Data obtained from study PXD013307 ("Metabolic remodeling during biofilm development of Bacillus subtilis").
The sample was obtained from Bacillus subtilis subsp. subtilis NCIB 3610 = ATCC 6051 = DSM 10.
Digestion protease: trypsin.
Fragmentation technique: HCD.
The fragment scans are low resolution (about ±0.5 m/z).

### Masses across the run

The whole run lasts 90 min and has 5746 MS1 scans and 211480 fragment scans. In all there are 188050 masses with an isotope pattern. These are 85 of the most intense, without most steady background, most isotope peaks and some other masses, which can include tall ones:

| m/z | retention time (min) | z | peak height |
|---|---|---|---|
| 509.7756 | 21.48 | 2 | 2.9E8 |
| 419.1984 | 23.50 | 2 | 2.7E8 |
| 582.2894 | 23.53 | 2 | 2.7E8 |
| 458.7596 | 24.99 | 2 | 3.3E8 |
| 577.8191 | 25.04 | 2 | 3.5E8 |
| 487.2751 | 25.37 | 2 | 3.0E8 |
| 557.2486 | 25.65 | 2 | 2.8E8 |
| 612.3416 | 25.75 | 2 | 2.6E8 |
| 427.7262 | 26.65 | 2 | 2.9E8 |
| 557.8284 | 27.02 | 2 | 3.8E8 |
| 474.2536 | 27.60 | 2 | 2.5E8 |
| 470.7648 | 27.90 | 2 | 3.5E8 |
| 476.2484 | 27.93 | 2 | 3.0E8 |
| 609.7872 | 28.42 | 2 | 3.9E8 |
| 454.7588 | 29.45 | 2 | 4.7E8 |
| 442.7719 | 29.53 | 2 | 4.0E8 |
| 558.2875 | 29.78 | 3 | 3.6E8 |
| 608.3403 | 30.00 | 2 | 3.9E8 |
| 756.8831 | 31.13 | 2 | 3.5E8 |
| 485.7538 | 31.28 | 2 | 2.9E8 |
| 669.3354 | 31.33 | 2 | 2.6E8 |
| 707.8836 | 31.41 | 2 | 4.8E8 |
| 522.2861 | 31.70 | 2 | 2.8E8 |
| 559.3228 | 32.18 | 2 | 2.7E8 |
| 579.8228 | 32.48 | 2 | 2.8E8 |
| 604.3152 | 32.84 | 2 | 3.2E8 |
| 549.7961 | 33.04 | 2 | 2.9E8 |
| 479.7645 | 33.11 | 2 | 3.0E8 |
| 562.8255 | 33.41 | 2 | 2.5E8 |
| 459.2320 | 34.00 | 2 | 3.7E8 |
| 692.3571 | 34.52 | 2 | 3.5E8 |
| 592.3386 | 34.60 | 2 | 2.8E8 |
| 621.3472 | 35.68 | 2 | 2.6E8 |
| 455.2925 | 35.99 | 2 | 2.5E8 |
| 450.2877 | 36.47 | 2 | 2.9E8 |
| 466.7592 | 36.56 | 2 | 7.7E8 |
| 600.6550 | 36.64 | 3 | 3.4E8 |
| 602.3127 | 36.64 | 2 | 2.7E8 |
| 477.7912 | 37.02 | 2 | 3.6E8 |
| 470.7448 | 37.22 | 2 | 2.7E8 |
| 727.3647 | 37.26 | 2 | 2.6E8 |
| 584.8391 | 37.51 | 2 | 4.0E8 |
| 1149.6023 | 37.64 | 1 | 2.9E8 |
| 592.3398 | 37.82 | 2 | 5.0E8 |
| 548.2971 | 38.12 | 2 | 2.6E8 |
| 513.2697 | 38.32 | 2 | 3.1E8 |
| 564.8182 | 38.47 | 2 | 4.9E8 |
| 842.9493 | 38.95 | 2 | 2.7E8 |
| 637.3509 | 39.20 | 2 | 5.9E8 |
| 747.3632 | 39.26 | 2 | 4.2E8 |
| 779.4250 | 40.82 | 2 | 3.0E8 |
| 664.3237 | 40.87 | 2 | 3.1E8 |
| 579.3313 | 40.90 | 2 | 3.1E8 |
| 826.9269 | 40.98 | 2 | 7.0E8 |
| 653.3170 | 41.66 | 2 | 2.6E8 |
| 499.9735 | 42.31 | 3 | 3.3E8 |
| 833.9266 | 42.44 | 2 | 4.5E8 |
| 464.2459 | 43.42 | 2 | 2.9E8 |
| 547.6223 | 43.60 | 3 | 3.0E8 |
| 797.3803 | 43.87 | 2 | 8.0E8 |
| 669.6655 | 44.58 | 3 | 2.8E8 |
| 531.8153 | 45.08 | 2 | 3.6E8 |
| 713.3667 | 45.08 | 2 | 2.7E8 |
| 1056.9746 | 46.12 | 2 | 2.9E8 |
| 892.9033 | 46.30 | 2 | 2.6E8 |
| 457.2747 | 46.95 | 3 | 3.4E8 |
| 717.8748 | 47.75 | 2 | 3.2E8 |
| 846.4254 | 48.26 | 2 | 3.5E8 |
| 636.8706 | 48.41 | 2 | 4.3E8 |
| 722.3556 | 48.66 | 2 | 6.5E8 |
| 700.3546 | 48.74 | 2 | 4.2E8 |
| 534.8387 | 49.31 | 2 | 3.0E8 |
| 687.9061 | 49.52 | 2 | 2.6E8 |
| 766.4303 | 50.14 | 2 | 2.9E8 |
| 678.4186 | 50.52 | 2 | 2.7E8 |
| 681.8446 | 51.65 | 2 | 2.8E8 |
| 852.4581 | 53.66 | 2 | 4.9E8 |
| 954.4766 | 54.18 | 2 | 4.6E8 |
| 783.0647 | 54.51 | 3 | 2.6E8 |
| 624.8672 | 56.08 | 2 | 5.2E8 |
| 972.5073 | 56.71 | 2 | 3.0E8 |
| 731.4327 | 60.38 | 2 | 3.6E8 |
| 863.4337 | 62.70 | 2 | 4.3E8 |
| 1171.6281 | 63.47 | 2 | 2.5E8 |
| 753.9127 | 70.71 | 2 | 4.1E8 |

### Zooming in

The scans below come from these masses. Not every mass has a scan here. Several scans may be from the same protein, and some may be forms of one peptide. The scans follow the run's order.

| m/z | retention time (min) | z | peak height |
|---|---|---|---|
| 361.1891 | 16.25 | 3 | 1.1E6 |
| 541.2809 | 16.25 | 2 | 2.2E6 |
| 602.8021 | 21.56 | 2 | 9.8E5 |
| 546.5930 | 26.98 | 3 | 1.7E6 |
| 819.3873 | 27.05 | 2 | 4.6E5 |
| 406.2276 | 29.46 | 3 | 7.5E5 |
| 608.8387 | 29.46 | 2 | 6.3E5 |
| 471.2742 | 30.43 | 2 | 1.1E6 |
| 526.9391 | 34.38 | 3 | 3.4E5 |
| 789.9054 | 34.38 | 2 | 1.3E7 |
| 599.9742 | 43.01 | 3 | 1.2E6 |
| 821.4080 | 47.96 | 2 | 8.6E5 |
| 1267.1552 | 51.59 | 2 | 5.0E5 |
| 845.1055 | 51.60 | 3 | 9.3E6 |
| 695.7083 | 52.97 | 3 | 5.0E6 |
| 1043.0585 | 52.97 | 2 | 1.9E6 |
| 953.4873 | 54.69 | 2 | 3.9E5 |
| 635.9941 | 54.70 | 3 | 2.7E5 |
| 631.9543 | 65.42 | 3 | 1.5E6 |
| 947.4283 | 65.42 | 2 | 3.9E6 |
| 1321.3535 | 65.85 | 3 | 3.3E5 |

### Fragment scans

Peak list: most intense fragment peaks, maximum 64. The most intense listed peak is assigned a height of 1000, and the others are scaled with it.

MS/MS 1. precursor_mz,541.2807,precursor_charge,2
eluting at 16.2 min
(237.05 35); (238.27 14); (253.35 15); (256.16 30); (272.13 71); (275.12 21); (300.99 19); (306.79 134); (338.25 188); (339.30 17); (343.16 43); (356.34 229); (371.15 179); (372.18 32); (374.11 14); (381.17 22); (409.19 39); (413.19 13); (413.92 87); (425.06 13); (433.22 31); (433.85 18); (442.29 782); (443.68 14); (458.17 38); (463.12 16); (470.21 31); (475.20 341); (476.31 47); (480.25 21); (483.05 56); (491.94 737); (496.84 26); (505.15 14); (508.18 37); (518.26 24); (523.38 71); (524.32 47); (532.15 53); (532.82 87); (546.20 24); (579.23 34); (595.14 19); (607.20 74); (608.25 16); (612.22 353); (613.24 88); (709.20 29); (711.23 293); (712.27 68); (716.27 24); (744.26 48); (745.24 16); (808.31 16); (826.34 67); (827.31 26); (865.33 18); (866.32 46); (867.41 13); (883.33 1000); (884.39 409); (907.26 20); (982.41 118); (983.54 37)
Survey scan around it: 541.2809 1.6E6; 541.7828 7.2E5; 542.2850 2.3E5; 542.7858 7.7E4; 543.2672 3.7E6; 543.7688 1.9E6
Fragment annotation: 256.16 (b3) | 306.79 (y4(2+)) | 338.25 (y2) | 343.16 (a4) | 356.34 (y5(2+)) | 371.15 (b4) | 372.18 (b4 iso1) | 413.92 (y6(2+)) | 442.29 (y7(2+)) | 458.17 (y3-NH3) | 470.21 (b5) | 475.20 (y3) | 476.31 (y3 iso1) | 491.94 (y8(2+)) | 579.23 (a6) | 607.20 (b6) | 608.25 (b6 iso1) | 612.22 (y4) | 613.24 (y4 iso1) | 711.23 (y5) | 712.27 (y5 iso1) | 716.27 (a7) | 744.26 (b7) | 745.24 (b7 iso1) | 826.34 (y6) | 827.31 (y6 iso1) | 866.32 (y7-NH3) | 867.41 (y7-NH3 iso1) | 883.33 (y7) | 884.39 (y7 iso1) | 982.41 (y8) | 983.54 (y8 iso1)
Candidate: VVGDVHHYR
Reliability: 0.99
Protein: 3'-5' exoribonuclease YhaM (yhaM, O07521)

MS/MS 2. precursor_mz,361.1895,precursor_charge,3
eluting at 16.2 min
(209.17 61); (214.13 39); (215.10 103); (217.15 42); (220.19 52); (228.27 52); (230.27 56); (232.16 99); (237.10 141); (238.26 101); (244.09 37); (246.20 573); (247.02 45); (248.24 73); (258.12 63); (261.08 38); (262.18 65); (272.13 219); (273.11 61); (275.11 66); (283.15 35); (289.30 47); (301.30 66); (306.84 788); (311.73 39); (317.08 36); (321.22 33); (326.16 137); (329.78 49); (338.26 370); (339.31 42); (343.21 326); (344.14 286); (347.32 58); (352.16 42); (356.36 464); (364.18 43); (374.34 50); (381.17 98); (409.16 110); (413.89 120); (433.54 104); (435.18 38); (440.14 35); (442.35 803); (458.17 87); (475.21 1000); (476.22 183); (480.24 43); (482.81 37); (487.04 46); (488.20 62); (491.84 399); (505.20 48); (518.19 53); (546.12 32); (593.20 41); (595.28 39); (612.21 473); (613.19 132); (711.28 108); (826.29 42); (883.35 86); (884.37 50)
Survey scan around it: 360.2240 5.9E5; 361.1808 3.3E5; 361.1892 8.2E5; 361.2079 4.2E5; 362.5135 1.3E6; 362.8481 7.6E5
Same neutral mass as scan 1, at another charge and at about the same time. The peaks in common include that scan's y4(2+), y5, y5(2+), y6, y6(2+), y7, y7(2+) and y8(2+).
Fragment annotation: 306.84 (y4(2+)) | 338.26 (y2) | 356.36 (y5(2+)) | 413.89 (y6(2+)) | 442.35 (y7(2+)) | 458.17 (y3-NH3) | 475.21 (y3) | 476.22 (y3 iso1) | 491.84 (y8(2+)) | 612.21 (y4) | 613.19 (y4 iso1) | 711.28 (y5) | 826.29 (y6) | 883.35 (y7) | 884.37 (y7 iso1)
Candidate: VVGDVHHYR
Reliability: 0.99
Protein: 3'-5' exoribonuclease YhaM (yhaM, O07521)

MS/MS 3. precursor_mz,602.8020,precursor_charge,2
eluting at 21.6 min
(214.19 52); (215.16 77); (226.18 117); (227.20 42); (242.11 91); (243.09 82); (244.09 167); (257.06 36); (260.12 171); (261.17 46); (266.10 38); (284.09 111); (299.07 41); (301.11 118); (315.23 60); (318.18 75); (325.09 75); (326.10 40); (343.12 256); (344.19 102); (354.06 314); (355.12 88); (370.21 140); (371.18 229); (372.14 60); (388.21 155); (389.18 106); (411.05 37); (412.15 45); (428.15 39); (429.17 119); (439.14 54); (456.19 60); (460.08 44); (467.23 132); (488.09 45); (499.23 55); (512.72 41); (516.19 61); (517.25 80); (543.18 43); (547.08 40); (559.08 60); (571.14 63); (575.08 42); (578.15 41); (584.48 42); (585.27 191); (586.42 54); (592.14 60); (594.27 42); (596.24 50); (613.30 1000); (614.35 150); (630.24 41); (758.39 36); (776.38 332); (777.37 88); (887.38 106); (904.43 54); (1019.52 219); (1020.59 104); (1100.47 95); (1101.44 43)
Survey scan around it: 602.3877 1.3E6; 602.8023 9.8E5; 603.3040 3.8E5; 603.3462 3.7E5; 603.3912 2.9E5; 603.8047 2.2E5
Fragment annotation: 242.11 (y2-H2O) | 260.12 (y2) | 284.09 (b3-NH3) | 301.11 (b3) | 370.21 (y3-H2O) | 371.18 (y3-NH3) | 372.14 (y3-NH3 iso1) | 388.21 (y3) | 411.05 (b4-H2O) | 412.15 (b4-NH3) | 429.17 (b4) | 499.23 (y4-NH3) | 516.19 (y4) | 575.08 (b5-NH3) | 592.14 (b5) | 596.24 (y5-NH3) | 613.30 (y5) | 614.35 (y5 iso1) | 758.39 (y6-H2O) | 776.38 (y6) | 777.37 (y6 iso1) | 887.38 (y7-NH3) | 904.43 (y7) | 1019.52 (y8) | 1020.59 (y8 iso1)
Candidate: NADQYPQQIK
Reliability: 0.99
Protein: Uncharacterized protein YwcH (ywcH, P39606)

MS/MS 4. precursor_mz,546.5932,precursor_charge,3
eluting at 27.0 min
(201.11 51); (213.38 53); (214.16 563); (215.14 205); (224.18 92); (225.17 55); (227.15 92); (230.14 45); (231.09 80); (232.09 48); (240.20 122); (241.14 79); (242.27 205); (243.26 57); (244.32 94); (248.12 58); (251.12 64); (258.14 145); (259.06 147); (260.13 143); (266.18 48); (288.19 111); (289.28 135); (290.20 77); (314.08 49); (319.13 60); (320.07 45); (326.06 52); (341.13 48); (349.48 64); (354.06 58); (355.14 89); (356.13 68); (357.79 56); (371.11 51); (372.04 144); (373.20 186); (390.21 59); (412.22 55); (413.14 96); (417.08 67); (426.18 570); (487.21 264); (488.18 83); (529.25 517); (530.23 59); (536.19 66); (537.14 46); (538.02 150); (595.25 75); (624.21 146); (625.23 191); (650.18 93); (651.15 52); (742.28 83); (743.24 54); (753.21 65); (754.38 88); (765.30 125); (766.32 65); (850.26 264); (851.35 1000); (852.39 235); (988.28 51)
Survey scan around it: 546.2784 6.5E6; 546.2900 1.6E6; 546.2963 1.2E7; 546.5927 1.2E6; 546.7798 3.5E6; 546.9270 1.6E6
Fragment annotation: 230.14 (y2-H2O) | 231.09 (y2-NH3) | 244.32 (y5(2+)) | 266.18 (b2) | 319.13 (y3) | 372.04 (b6(2+) or y4-H2O) | 373.20 (y4-NH3) | 390.21 (y4) | 487.21 (y5) | 488.18 (y5 iso1) | 595.25 (b5) | 625.23 (b10(2+)) | 650.18 (y6) | 651.15 (y6 iso1) | 742.28 (b6) | 765.30 (y7) | 766.32 (y7 iso1) | 988.28 (b8)
Candidate: KHEAEFMDYPAATK
Reliability: 0.99
Protein: 3'-5' exoribonuclease YhaM (yhaM, O07521)

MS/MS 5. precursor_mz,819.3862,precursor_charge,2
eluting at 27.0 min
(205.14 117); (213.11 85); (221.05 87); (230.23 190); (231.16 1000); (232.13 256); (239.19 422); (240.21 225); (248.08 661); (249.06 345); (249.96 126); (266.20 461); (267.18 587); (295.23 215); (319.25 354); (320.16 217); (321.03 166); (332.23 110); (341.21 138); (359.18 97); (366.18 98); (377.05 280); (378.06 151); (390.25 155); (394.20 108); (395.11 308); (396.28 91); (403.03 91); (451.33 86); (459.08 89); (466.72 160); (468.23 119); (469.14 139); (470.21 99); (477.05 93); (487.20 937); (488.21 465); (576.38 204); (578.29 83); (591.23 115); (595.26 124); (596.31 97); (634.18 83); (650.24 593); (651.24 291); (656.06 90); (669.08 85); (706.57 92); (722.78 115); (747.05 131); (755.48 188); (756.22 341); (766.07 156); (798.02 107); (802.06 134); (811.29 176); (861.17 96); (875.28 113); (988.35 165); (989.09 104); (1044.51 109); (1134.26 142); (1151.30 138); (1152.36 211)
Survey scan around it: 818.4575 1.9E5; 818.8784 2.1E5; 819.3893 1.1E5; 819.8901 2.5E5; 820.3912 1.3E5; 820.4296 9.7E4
The same neutral mass as scan 4, in a different charge state and at about the same time. The peaks in common include that scan's b2, b5, b8, y3, y4, y5 and y6.
Fragment annotation: 248.08 (y2) | 266.20 (b2) | 319.25 (y3) | 377.05 (b3-H2O) | 390.25 (y4) | 395.11 (b3) | 396.28 (b3 iso1) | 487.20 (y5) | 595.26 (b5) | 650.24 (y6) | 651.24 (y6 iso1) | 755.48 (y13(2+)) | 988.35 (b8) | 1151.30 (b9)
Candidate: KHEAEFMDYPAATK
Reliability: 0.99
Protein: 3'-5' exoribonuclease YhaM (yhaM, O07521)

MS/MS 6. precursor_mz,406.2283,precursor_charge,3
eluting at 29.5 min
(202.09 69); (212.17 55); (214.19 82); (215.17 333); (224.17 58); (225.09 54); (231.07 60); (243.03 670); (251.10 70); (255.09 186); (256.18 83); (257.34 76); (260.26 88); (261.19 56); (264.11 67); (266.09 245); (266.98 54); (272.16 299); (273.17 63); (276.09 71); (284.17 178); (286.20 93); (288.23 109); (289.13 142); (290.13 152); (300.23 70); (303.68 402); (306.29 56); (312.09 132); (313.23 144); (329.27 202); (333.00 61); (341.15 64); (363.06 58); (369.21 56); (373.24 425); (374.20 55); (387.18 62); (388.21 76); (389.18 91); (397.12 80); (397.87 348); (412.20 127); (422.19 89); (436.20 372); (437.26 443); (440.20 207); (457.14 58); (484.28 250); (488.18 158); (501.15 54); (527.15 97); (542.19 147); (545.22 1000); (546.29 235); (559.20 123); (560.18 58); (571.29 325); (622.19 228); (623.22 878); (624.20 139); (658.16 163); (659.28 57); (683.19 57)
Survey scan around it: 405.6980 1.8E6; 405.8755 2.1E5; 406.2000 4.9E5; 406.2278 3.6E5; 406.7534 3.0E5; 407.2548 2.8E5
Fragment annotation: 255.09 (y2-NH3) | 272.16 (y2) | 276.09 (b2) | 373.24 (y3 or b3) | 488.18 (y4) | 545.22 (y5) | 546.29 (y5 iso1) | 559.20 (b5) | 560.18 (b5 iso1)
Candidate: FKPSVLGDTPR
Reliability: 0.99
Protein: Uncharacterized protein YwcH (ywcH, P39606)

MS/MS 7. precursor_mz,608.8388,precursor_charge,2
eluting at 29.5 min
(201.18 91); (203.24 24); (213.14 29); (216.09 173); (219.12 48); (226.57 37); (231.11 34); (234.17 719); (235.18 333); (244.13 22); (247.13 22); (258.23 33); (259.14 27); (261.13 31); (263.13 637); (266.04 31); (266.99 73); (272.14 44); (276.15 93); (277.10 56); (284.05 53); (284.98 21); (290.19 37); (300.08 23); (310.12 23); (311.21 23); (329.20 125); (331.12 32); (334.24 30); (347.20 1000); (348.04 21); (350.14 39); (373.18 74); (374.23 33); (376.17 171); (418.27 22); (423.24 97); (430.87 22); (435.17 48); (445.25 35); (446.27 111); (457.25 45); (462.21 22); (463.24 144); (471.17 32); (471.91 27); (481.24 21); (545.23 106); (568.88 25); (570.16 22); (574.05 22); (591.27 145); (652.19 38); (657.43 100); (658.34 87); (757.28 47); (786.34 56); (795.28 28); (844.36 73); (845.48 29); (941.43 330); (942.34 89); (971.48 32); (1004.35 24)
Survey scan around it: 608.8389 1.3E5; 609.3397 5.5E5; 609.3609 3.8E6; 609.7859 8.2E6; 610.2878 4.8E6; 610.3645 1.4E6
The same neutral mass as scan 6, at another charge and at about the same time. Recurring here: that scan's b2, y2 and y5.
Fragment annotation: 272.14 (y2) | 276.15 (b2) | 545.23 (y5) | 658.34 (y6) | 941.43 (y9) | 942.34 (y9 iso1)
Candidate: FKPSVLGDTPR
Reliability: 0.99
Protein: Uncharacterized protein YwcH (ywcH, P39606)

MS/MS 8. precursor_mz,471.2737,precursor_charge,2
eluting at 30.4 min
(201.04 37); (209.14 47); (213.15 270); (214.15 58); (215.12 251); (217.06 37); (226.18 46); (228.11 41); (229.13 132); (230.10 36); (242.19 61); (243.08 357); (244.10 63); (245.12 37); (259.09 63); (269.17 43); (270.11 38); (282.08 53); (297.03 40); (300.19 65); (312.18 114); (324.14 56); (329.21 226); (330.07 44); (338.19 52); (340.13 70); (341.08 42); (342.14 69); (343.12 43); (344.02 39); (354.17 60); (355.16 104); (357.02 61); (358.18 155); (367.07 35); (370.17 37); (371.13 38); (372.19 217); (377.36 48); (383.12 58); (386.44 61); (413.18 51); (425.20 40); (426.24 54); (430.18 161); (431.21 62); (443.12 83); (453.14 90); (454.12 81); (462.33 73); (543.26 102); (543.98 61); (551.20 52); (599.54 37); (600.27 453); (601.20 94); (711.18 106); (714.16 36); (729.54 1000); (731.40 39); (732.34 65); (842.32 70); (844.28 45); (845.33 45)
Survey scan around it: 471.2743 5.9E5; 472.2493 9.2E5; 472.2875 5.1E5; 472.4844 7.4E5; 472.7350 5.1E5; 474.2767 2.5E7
Fragment annotation: 213.15 (b2) | 215.12 (y2-NH3) | 312.18 (y3-NH3) | 324.14 (b3-H2O) | 329.21 (y3) | 342.14 (b3) | 430.18 (y4) | 431.21 (y4 iso1) | 543.26 (y5) | 600.27 (y6) | 601.20 (y6 iso1) | 729.54 (y7) | 842.32 (y8)
Candidate: VLEGLTPGR
Reliability: 0.99
Protein: Uncharacterized protein YwcH (ywcH, P39606)

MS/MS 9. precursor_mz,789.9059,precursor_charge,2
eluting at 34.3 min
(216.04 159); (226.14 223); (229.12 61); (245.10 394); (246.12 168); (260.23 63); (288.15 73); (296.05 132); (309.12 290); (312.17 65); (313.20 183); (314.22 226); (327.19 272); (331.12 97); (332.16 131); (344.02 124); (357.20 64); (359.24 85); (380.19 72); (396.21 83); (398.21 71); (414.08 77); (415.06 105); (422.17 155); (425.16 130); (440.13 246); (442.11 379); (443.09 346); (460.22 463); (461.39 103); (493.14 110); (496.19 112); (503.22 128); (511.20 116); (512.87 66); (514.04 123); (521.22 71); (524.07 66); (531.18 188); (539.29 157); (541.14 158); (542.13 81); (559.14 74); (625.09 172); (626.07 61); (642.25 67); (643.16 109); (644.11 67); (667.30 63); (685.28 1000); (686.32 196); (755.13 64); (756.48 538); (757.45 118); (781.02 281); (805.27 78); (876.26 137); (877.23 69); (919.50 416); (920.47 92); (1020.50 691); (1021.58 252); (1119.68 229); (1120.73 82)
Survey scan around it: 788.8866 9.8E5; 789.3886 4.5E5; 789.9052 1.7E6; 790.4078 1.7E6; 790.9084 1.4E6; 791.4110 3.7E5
Fragment annotation: 216.04 (b2) | 229.12 (y2-NH3) | 313.20 (b3-H2O) | 314.22 (b3-NH3) | 331.12 (b3) | 359.24 (y3) | 442.11 (b4-H2O) | 460.22 (y4 or b4) | 531.18 (a5) | 541.14 (b5-H2O) | 559.14 (b5) | 625.09 (y11(2+)) | 642.25 (b6-H2O) | 643.16 (b6-NH3) | 667.30 (y6-H2O) | 685.28 (y6) | 686.32 (y6 iso1) | 756.48 (y7) | 757.45 (y7 iso1) | 781.02 (parent-H2O(2+)) | 805.27 (b7-H2O) | 876.26 (b8-H2O) | 919.50 (y8) | 920.47 (y8 iso1) | 1020.50 (y9) | 1021.58 (y9 iso1) | 1119.68 (y10) | 1120.73 (y10 iso1)
Candidate: QSDEVTYAPQTIVK
Reliability: 0.99
Protein: 3'-5' exoribonuclease YhaM (yhaM, O07521)

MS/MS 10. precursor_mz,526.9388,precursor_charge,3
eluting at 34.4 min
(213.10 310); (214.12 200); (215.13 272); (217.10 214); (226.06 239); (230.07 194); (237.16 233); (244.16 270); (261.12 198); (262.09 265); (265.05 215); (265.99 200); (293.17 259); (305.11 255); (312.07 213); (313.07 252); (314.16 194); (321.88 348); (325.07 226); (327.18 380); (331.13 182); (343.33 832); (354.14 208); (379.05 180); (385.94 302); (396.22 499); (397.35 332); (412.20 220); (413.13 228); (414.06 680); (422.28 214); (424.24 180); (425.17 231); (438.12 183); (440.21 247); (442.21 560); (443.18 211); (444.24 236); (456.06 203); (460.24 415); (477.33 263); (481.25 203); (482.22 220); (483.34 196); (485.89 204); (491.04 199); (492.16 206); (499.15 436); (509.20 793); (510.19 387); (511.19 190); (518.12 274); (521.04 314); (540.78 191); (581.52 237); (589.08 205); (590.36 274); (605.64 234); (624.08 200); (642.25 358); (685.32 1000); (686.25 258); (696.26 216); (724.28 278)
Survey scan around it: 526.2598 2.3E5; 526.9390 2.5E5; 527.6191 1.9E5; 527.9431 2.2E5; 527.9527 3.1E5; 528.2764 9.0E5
Fragment annotation: 313.07 (b3-H2O) | 331.13 (b3) | 343.33 (y6(2+)) | 412.20 (b7(2+)) | 460.24 (y4 or y8(2+)) | 521.04 (parent-H2O(3+)) | 642.25 (b6-H2O) | 685.32 (y6) | 686.25 (y6 iso1)
Candidate: QSDEVTYAPQTIVK
Reliability: 0.90
Protein: 3'-5' exoribonuclease YhaM (yhaM, O07521)

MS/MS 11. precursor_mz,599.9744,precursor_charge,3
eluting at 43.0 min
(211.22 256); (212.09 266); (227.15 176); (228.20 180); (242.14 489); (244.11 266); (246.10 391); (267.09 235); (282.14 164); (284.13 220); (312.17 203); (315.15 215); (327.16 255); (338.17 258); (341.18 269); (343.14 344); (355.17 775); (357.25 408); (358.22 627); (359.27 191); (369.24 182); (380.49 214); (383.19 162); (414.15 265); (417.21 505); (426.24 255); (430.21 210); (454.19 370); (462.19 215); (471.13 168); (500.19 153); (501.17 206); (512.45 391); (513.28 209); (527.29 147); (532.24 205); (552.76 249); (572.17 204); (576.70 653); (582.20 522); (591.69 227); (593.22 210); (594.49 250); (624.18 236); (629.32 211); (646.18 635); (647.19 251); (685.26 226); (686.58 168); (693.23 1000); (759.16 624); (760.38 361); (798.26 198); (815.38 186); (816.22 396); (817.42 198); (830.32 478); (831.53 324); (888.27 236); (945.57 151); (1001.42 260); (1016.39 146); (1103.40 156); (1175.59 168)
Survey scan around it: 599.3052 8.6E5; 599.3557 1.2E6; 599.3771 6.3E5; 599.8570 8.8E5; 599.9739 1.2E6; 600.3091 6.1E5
Fragment annotation: 414.15 (b5) | 417.21 (y4) | 532.24 (y5) | 576.70 (b12(2+)) | 624.18 (b7) | 646.18 (y6) | 647.19 (y6 iso1) | 693.23 (y13(2+)) | 759.16 (y7) | 815.38 (y16(2+)) | 830.32 (y8) | 1016.39 (y9) | 1103.40 (y10)
Candidate: APGGMPIASWALNDGGKR
Reliability: 0.99
Protein: Uncharacterized protein YwcH (ywcH, P39606)

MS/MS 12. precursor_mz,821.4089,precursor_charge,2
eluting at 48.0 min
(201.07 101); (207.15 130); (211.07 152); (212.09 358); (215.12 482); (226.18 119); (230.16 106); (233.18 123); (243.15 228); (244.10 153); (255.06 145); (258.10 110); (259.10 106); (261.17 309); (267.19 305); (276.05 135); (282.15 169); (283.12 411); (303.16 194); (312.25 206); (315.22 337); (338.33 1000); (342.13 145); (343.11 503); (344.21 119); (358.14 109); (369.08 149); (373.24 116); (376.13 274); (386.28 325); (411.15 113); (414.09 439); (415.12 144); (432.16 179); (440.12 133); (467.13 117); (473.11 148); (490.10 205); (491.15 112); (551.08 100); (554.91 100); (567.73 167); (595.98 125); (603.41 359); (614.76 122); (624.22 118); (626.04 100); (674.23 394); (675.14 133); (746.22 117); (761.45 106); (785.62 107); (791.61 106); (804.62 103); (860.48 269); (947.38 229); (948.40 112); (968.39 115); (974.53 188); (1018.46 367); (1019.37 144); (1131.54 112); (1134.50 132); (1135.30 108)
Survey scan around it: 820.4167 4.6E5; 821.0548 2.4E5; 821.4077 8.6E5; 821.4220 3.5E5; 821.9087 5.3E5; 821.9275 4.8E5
Against scan 11, this peptide measures about 156.10 Da lighter. Shared peaks include that scan's b5 and b7. Moved by the same mass: scan 11's y4 to 261.17 (y3 here), y5 to 376.13 (y4 here), y6 to 490.10 (y5 here), y7 to 603.41 (y6 here), y8 to 674.23 (y7 here).
Fragment annotation: 226.18 (b3) | 243.15 (y3-H2O) | 255.06 (a4) | 261.17 (y3) | 283.12 (b4) | 358.14 (y4-H2O) | 376.13 (y4) | 414.09 (b5) | 415.12 (b5 iso1) | 473.11 (y5-NH3) | 490.10 (y5) | 603.41 (y6) | 614.76 (y12(2+)) | 624.22 (b7) | 674.23 (y7) | 675.14 (y7 iso1) | 860.48 (y8) | 947.38 (y9) | 948.40 (y9 iso1) | 968.39 (b10) | 1018.46 (y10) | 1019.37 (y10 iso1) | 1131.54 (y11) | 1134.50 (b12-H2O) | 1135.30 (b12-H2O iso1)
Candidate: APGGMPIASWALNDGGK
Reliability: 0.99
Protein: Uncharacterized protein YwcH (ywcH, P39606)

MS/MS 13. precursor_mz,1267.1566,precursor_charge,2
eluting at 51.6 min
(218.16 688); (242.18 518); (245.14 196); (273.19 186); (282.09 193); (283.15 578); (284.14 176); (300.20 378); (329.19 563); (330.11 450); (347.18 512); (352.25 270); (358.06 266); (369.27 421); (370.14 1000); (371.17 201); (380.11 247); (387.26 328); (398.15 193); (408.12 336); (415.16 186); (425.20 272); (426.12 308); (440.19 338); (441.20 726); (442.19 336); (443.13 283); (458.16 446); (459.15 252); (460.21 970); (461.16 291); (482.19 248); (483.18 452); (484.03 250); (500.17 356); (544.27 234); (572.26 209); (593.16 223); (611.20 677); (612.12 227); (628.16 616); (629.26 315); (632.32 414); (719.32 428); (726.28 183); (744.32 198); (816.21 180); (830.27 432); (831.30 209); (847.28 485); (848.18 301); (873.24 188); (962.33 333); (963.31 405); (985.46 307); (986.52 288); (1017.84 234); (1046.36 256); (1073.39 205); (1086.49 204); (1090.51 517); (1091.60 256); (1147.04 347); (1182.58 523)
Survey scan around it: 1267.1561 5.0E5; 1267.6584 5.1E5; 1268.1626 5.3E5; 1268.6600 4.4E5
Fragment annotation: 218.16 (y2) | 242.18 (b3) | 329.19 (b4) | 347.18 (y3) | 415.16 (a5) | 425.20 (b5-H2O) | 460.21 (y4) | 461.16 (y4 iso1) | 482.19 (b6-H2O) | 483.18 (b6-NH3) | 500.17 (b6) | 632.32 (y6) | 719.32 (y7) | 847.28 (y8) | 848.18 (y8 iso1) | 962.33 (y9) | 985.46 (b10) | 1073.39 (y10-NH3) | 1086.49 (b11) | 1090.51 (y10) | 1091.60 (y10 iso1) | 1147.04 (y21(2+))
Candidate: GIASNGKPFLTLMLQDQSGDIEAK
Reliability: 0.99
Protein: 3'-5' exoribonuclease YhaM (yhaM, O07521)

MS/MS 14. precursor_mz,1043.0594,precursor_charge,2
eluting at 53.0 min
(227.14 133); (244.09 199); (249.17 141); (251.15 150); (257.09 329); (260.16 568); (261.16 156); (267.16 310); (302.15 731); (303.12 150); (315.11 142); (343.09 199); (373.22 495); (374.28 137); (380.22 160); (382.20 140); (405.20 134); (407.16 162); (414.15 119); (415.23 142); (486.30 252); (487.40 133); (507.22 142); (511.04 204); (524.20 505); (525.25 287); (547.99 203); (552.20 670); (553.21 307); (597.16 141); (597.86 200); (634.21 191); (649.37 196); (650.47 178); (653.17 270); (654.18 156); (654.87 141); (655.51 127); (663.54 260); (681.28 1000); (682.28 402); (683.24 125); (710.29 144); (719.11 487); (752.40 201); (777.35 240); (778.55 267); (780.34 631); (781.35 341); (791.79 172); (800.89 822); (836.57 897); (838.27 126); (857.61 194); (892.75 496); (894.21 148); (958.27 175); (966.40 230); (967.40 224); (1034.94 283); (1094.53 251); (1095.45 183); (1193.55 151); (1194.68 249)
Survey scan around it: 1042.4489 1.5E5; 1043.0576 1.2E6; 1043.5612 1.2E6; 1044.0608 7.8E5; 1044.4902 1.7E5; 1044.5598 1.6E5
Fragment annotation: 260.16 (y2) | 302.15 (b3) | 373.22 (y3) | 374.28 (y3 iso1) | 415.23 (b4) | 486.30 (y4) | 524.20 (a5) | 552.20 (b5) | 553.21 (b5 iso1) | 649.37 (y5) | 654.87 (b12(2+)) | 681.28 (b6) | 682.28 (b6 iso1) | 752.40 (a7) | 777.35 (y6) | 780.34 (b7) | 781.35 (b7 iso1) | 892.75 (y15(2+)) | 966.40 (b9) | 1094.53 (b10) | 1095.45 (b10 iso1) | 1193.55 (b11)
Candidate: GIMLHEVGEQVDQYLLIK
Reliability: 0.99
Protein: 3'-5' exoribonuclease YhaM (yhaM, O07521)

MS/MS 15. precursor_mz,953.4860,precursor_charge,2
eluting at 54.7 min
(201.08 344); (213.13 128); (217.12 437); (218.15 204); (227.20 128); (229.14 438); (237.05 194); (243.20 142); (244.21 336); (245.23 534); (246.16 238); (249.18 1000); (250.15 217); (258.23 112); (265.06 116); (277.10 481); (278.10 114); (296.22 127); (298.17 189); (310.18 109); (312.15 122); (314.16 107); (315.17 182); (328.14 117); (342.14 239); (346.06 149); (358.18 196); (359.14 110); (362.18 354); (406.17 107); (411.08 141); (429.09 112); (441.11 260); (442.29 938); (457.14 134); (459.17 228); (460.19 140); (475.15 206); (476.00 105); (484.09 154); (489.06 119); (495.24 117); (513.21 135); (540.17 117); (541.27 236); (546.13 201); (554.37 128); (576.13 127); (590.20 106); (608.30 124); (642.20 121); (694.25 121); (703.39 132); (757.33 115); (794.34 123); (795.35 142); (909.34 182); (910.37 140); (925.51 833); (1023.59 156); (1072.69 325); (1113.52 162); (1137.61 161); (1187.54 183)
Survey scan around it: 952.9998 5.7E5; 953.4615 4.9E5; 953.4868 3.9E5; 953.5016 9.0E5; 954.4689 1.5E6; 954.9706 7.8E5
Against scan 13, the neutral mass is about 627.34 Da lighter. The peaks in common include scan 13's y2. Moved by the same mass: scan 13's b10 to 358.18 (b3 here), b11 to 459.17 (b4 here).
Fragment annotation: 201.08 (y2-NH3) | 217.12 (a2) | 218.15 (y2) | 245.23 (b2) | 358.18 (b3) | 459.17 (b4) | 554.37 (b5-H2O) | 703.39 (b6) | 1187.54 (b10)
Candidate: PFLTLMLQDQSGDIEAK
Reliability: 0.99
Protein: 3'-5' exoribonuclease YhaM (yhaM, O07521)

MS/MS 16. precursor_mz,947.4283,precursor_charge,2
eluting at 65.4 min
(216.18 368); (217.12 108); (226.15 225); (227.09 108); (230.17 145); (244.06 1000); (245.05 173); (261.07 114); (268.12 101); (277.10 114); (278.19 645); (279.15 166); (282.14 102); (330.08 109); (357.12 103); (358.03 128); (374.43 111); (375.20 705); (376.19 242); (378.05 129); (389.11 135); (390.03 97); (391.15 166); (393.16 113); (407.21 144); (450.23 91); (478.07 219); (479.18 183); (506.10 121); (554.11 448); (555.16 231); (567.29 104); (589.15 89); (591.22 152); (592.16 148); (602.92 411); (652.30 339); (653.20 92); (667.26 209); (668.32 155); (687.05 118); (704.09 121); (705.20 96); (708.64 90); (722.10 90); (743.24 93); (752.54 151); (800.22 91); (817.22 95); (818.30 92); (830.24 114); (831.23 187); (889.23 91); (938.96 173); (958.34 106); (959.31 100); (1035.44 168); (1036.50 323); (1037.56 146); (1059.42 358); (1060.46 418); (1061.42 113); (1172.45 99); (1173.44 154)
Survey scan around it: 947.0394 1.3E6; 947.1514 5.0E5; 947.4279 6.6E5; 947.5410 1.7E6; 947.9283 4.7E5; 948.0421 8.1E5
Fragment annotation: 216.18 (a2) | 226.15 (b2-H2O) | 244.06 (b2) | 261.07 (y2-NH3) | 278.19 (y2) | 357.12 (b3-H2O) | 358.03 (b3-NH3) | 375.20 (b3) | 376.19 (b3 iso1) | 389.11 (y3-H2O) | 407.21 (y3) | 478.07 (a4) | 506.10 (b4) | 554.11 (y4) | 667.26 (y5) | 704.09 (b6-H2O) | 722.10 (b6) | 817.22 (b7-H2O) | 830.24 (y6) | 958.34 (y7) | 1059.42 (y8) | 1172.45 (y9)
Candidate: NEMMDTITQYIFEMK
Reliability: 0.99
Protein: 3'-5' exoribonuclease YhaM (yhaM, O07521)

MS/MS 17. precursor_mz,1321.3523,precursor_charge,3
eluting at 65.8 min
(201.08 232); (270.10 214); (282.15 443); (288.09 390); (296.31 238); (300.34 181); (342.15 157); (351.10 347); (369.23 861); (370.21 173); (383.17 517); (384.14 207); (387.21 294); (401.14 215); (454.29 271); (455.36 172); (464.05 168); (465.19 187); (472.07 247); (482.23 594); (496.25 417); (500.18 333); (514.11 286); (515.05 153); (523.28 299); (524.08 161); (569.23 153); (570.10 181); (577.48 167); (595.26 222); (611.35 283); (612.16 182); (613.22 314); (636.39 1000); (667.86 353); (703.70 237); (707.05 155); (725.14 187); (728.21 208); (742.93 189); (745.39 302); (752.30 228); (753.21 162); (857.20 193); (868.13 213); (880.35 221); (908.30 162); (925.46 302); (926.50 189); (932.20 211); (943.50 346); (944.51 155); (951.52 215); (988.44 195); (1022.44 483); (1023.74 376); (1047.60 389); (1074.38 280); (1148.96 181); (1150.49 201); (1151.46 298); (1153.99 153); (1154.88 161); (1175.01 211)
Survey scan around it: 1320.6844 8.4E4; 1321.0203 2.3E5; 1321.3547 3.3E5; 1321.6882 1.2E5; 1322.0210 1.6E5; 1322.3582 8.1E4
Fragment annotation: 282.15 (b3-H2O) | 369.23 (b4-H2O) | 370.21 (b4-H2O iso1) | 387.21 (b4) | 500.18 (b5) | 523.28 (y4) | 611.35 (y11(2+)) | 636.39 (y5) | 667.86 (y12(2+)) | 880.35 (y7) | 925.46 (b9-H2O) | 943.50 (b9) | 944.51 (b9 iso1) | 951.52 (y8) | 1022.44 (y9) | 1023.74 (y19(2+)) | 1074.38 (y20(2+)) | 1150.49 (y10)
Candidate: VSLSILDQSPVSEGSNAETALQQTVALAQAAEDLGYKR isolated at M+2
Reliability: 0.80
Not ruled out: VSLSILDQSPVSEGSNAETALQQ(+0.98)TVALAQAAEDLGYKR isolated at M+1 (0.10)
Deamidation and a 13C precursor both add about 1 Da.
Protein: Uncharacterized protein YwcH (ywcH, P39606)

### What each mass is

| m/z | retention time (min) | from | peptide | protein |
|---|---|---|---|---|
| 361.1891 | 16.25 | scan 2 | VVGDVHHYR | yhaM |
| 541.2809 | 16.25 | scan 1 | VVGDVHHYR | yhaM |
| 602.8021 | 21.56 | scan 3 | NADQYPQQIK | ywcH |
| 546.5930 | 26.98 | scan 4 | KHEAEFMDYPAATK | yhaM |
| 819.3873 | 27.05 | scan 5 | KHEAEFMDYPAATK | yhaM |
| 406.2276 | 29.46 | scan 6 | FKPSVLGDTPR | ywcH |
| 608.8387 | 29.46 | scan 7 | FKPSVLGDTPR | ywcH |
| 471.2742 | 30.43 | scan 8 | VLEGLTPGR | ywcH |
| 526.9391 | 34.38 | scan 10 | QSDEVTYAPQTIVK | yhaM |
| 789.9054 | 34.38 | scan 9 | QSDEVTYAPQTIVK | yhaM |
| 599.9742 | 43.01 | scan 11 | APGGMPIASWALNDGGKR | ywcH |
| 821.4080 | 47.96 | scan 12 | APGGMPIASWALNDGGK | ywcH |
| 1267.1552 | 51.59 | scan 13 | GIASNGKPFLTLMLQDQSGDIEAK | yhaM |
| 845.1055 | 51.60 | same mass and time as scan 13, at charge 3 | GIASNGKPFLTLMLQDQSGDIEAK | yhaM |
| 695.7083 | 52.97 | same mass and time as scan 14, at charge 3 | GIMLHEVGEQVDQYLLIK | yhaM |
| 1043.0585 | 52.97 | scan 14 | GIMLHEVGEQVDQYLLIK | yhaM |
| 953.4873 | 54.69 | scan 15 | PFLTLMLQDQSGDIEAK | yhaM |
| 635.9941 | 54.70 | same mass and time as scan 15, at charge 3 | PFLTLMLQDQSGDIEAK | yhaM |
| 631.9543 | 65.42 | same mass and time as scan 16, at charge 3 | NEMMDTITQYIFEMK | yhaM |
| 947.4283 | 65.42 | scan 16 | NEMMDTITQYIFEMK | yhaM |
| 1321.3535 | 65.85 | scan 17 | VSLSILDQSPVSEGSNAETALQQTVALAQAAEDLGYKR isolated at M+2 (uncertain) | ywcH |

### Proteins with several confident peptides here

- Scans 1, 2, 4, 5, 9, 10, 13, 14, 15 and 16: 7 peptides of 3'-5' exoribonuclease YhaM (yhaM, O07521). These scans cover residues 4-21, 26-49, 55-77, 110-124 and 138-151 of its 314 residues.
- Scans 3, 6, 7, 8, 11, 12 and 17: 6 peptides of Uncharacterized protein YwcH (ywcH, P39606). These scans cover residues 2-39, 93-101, 109-136 and 209-219 of its 333 residues.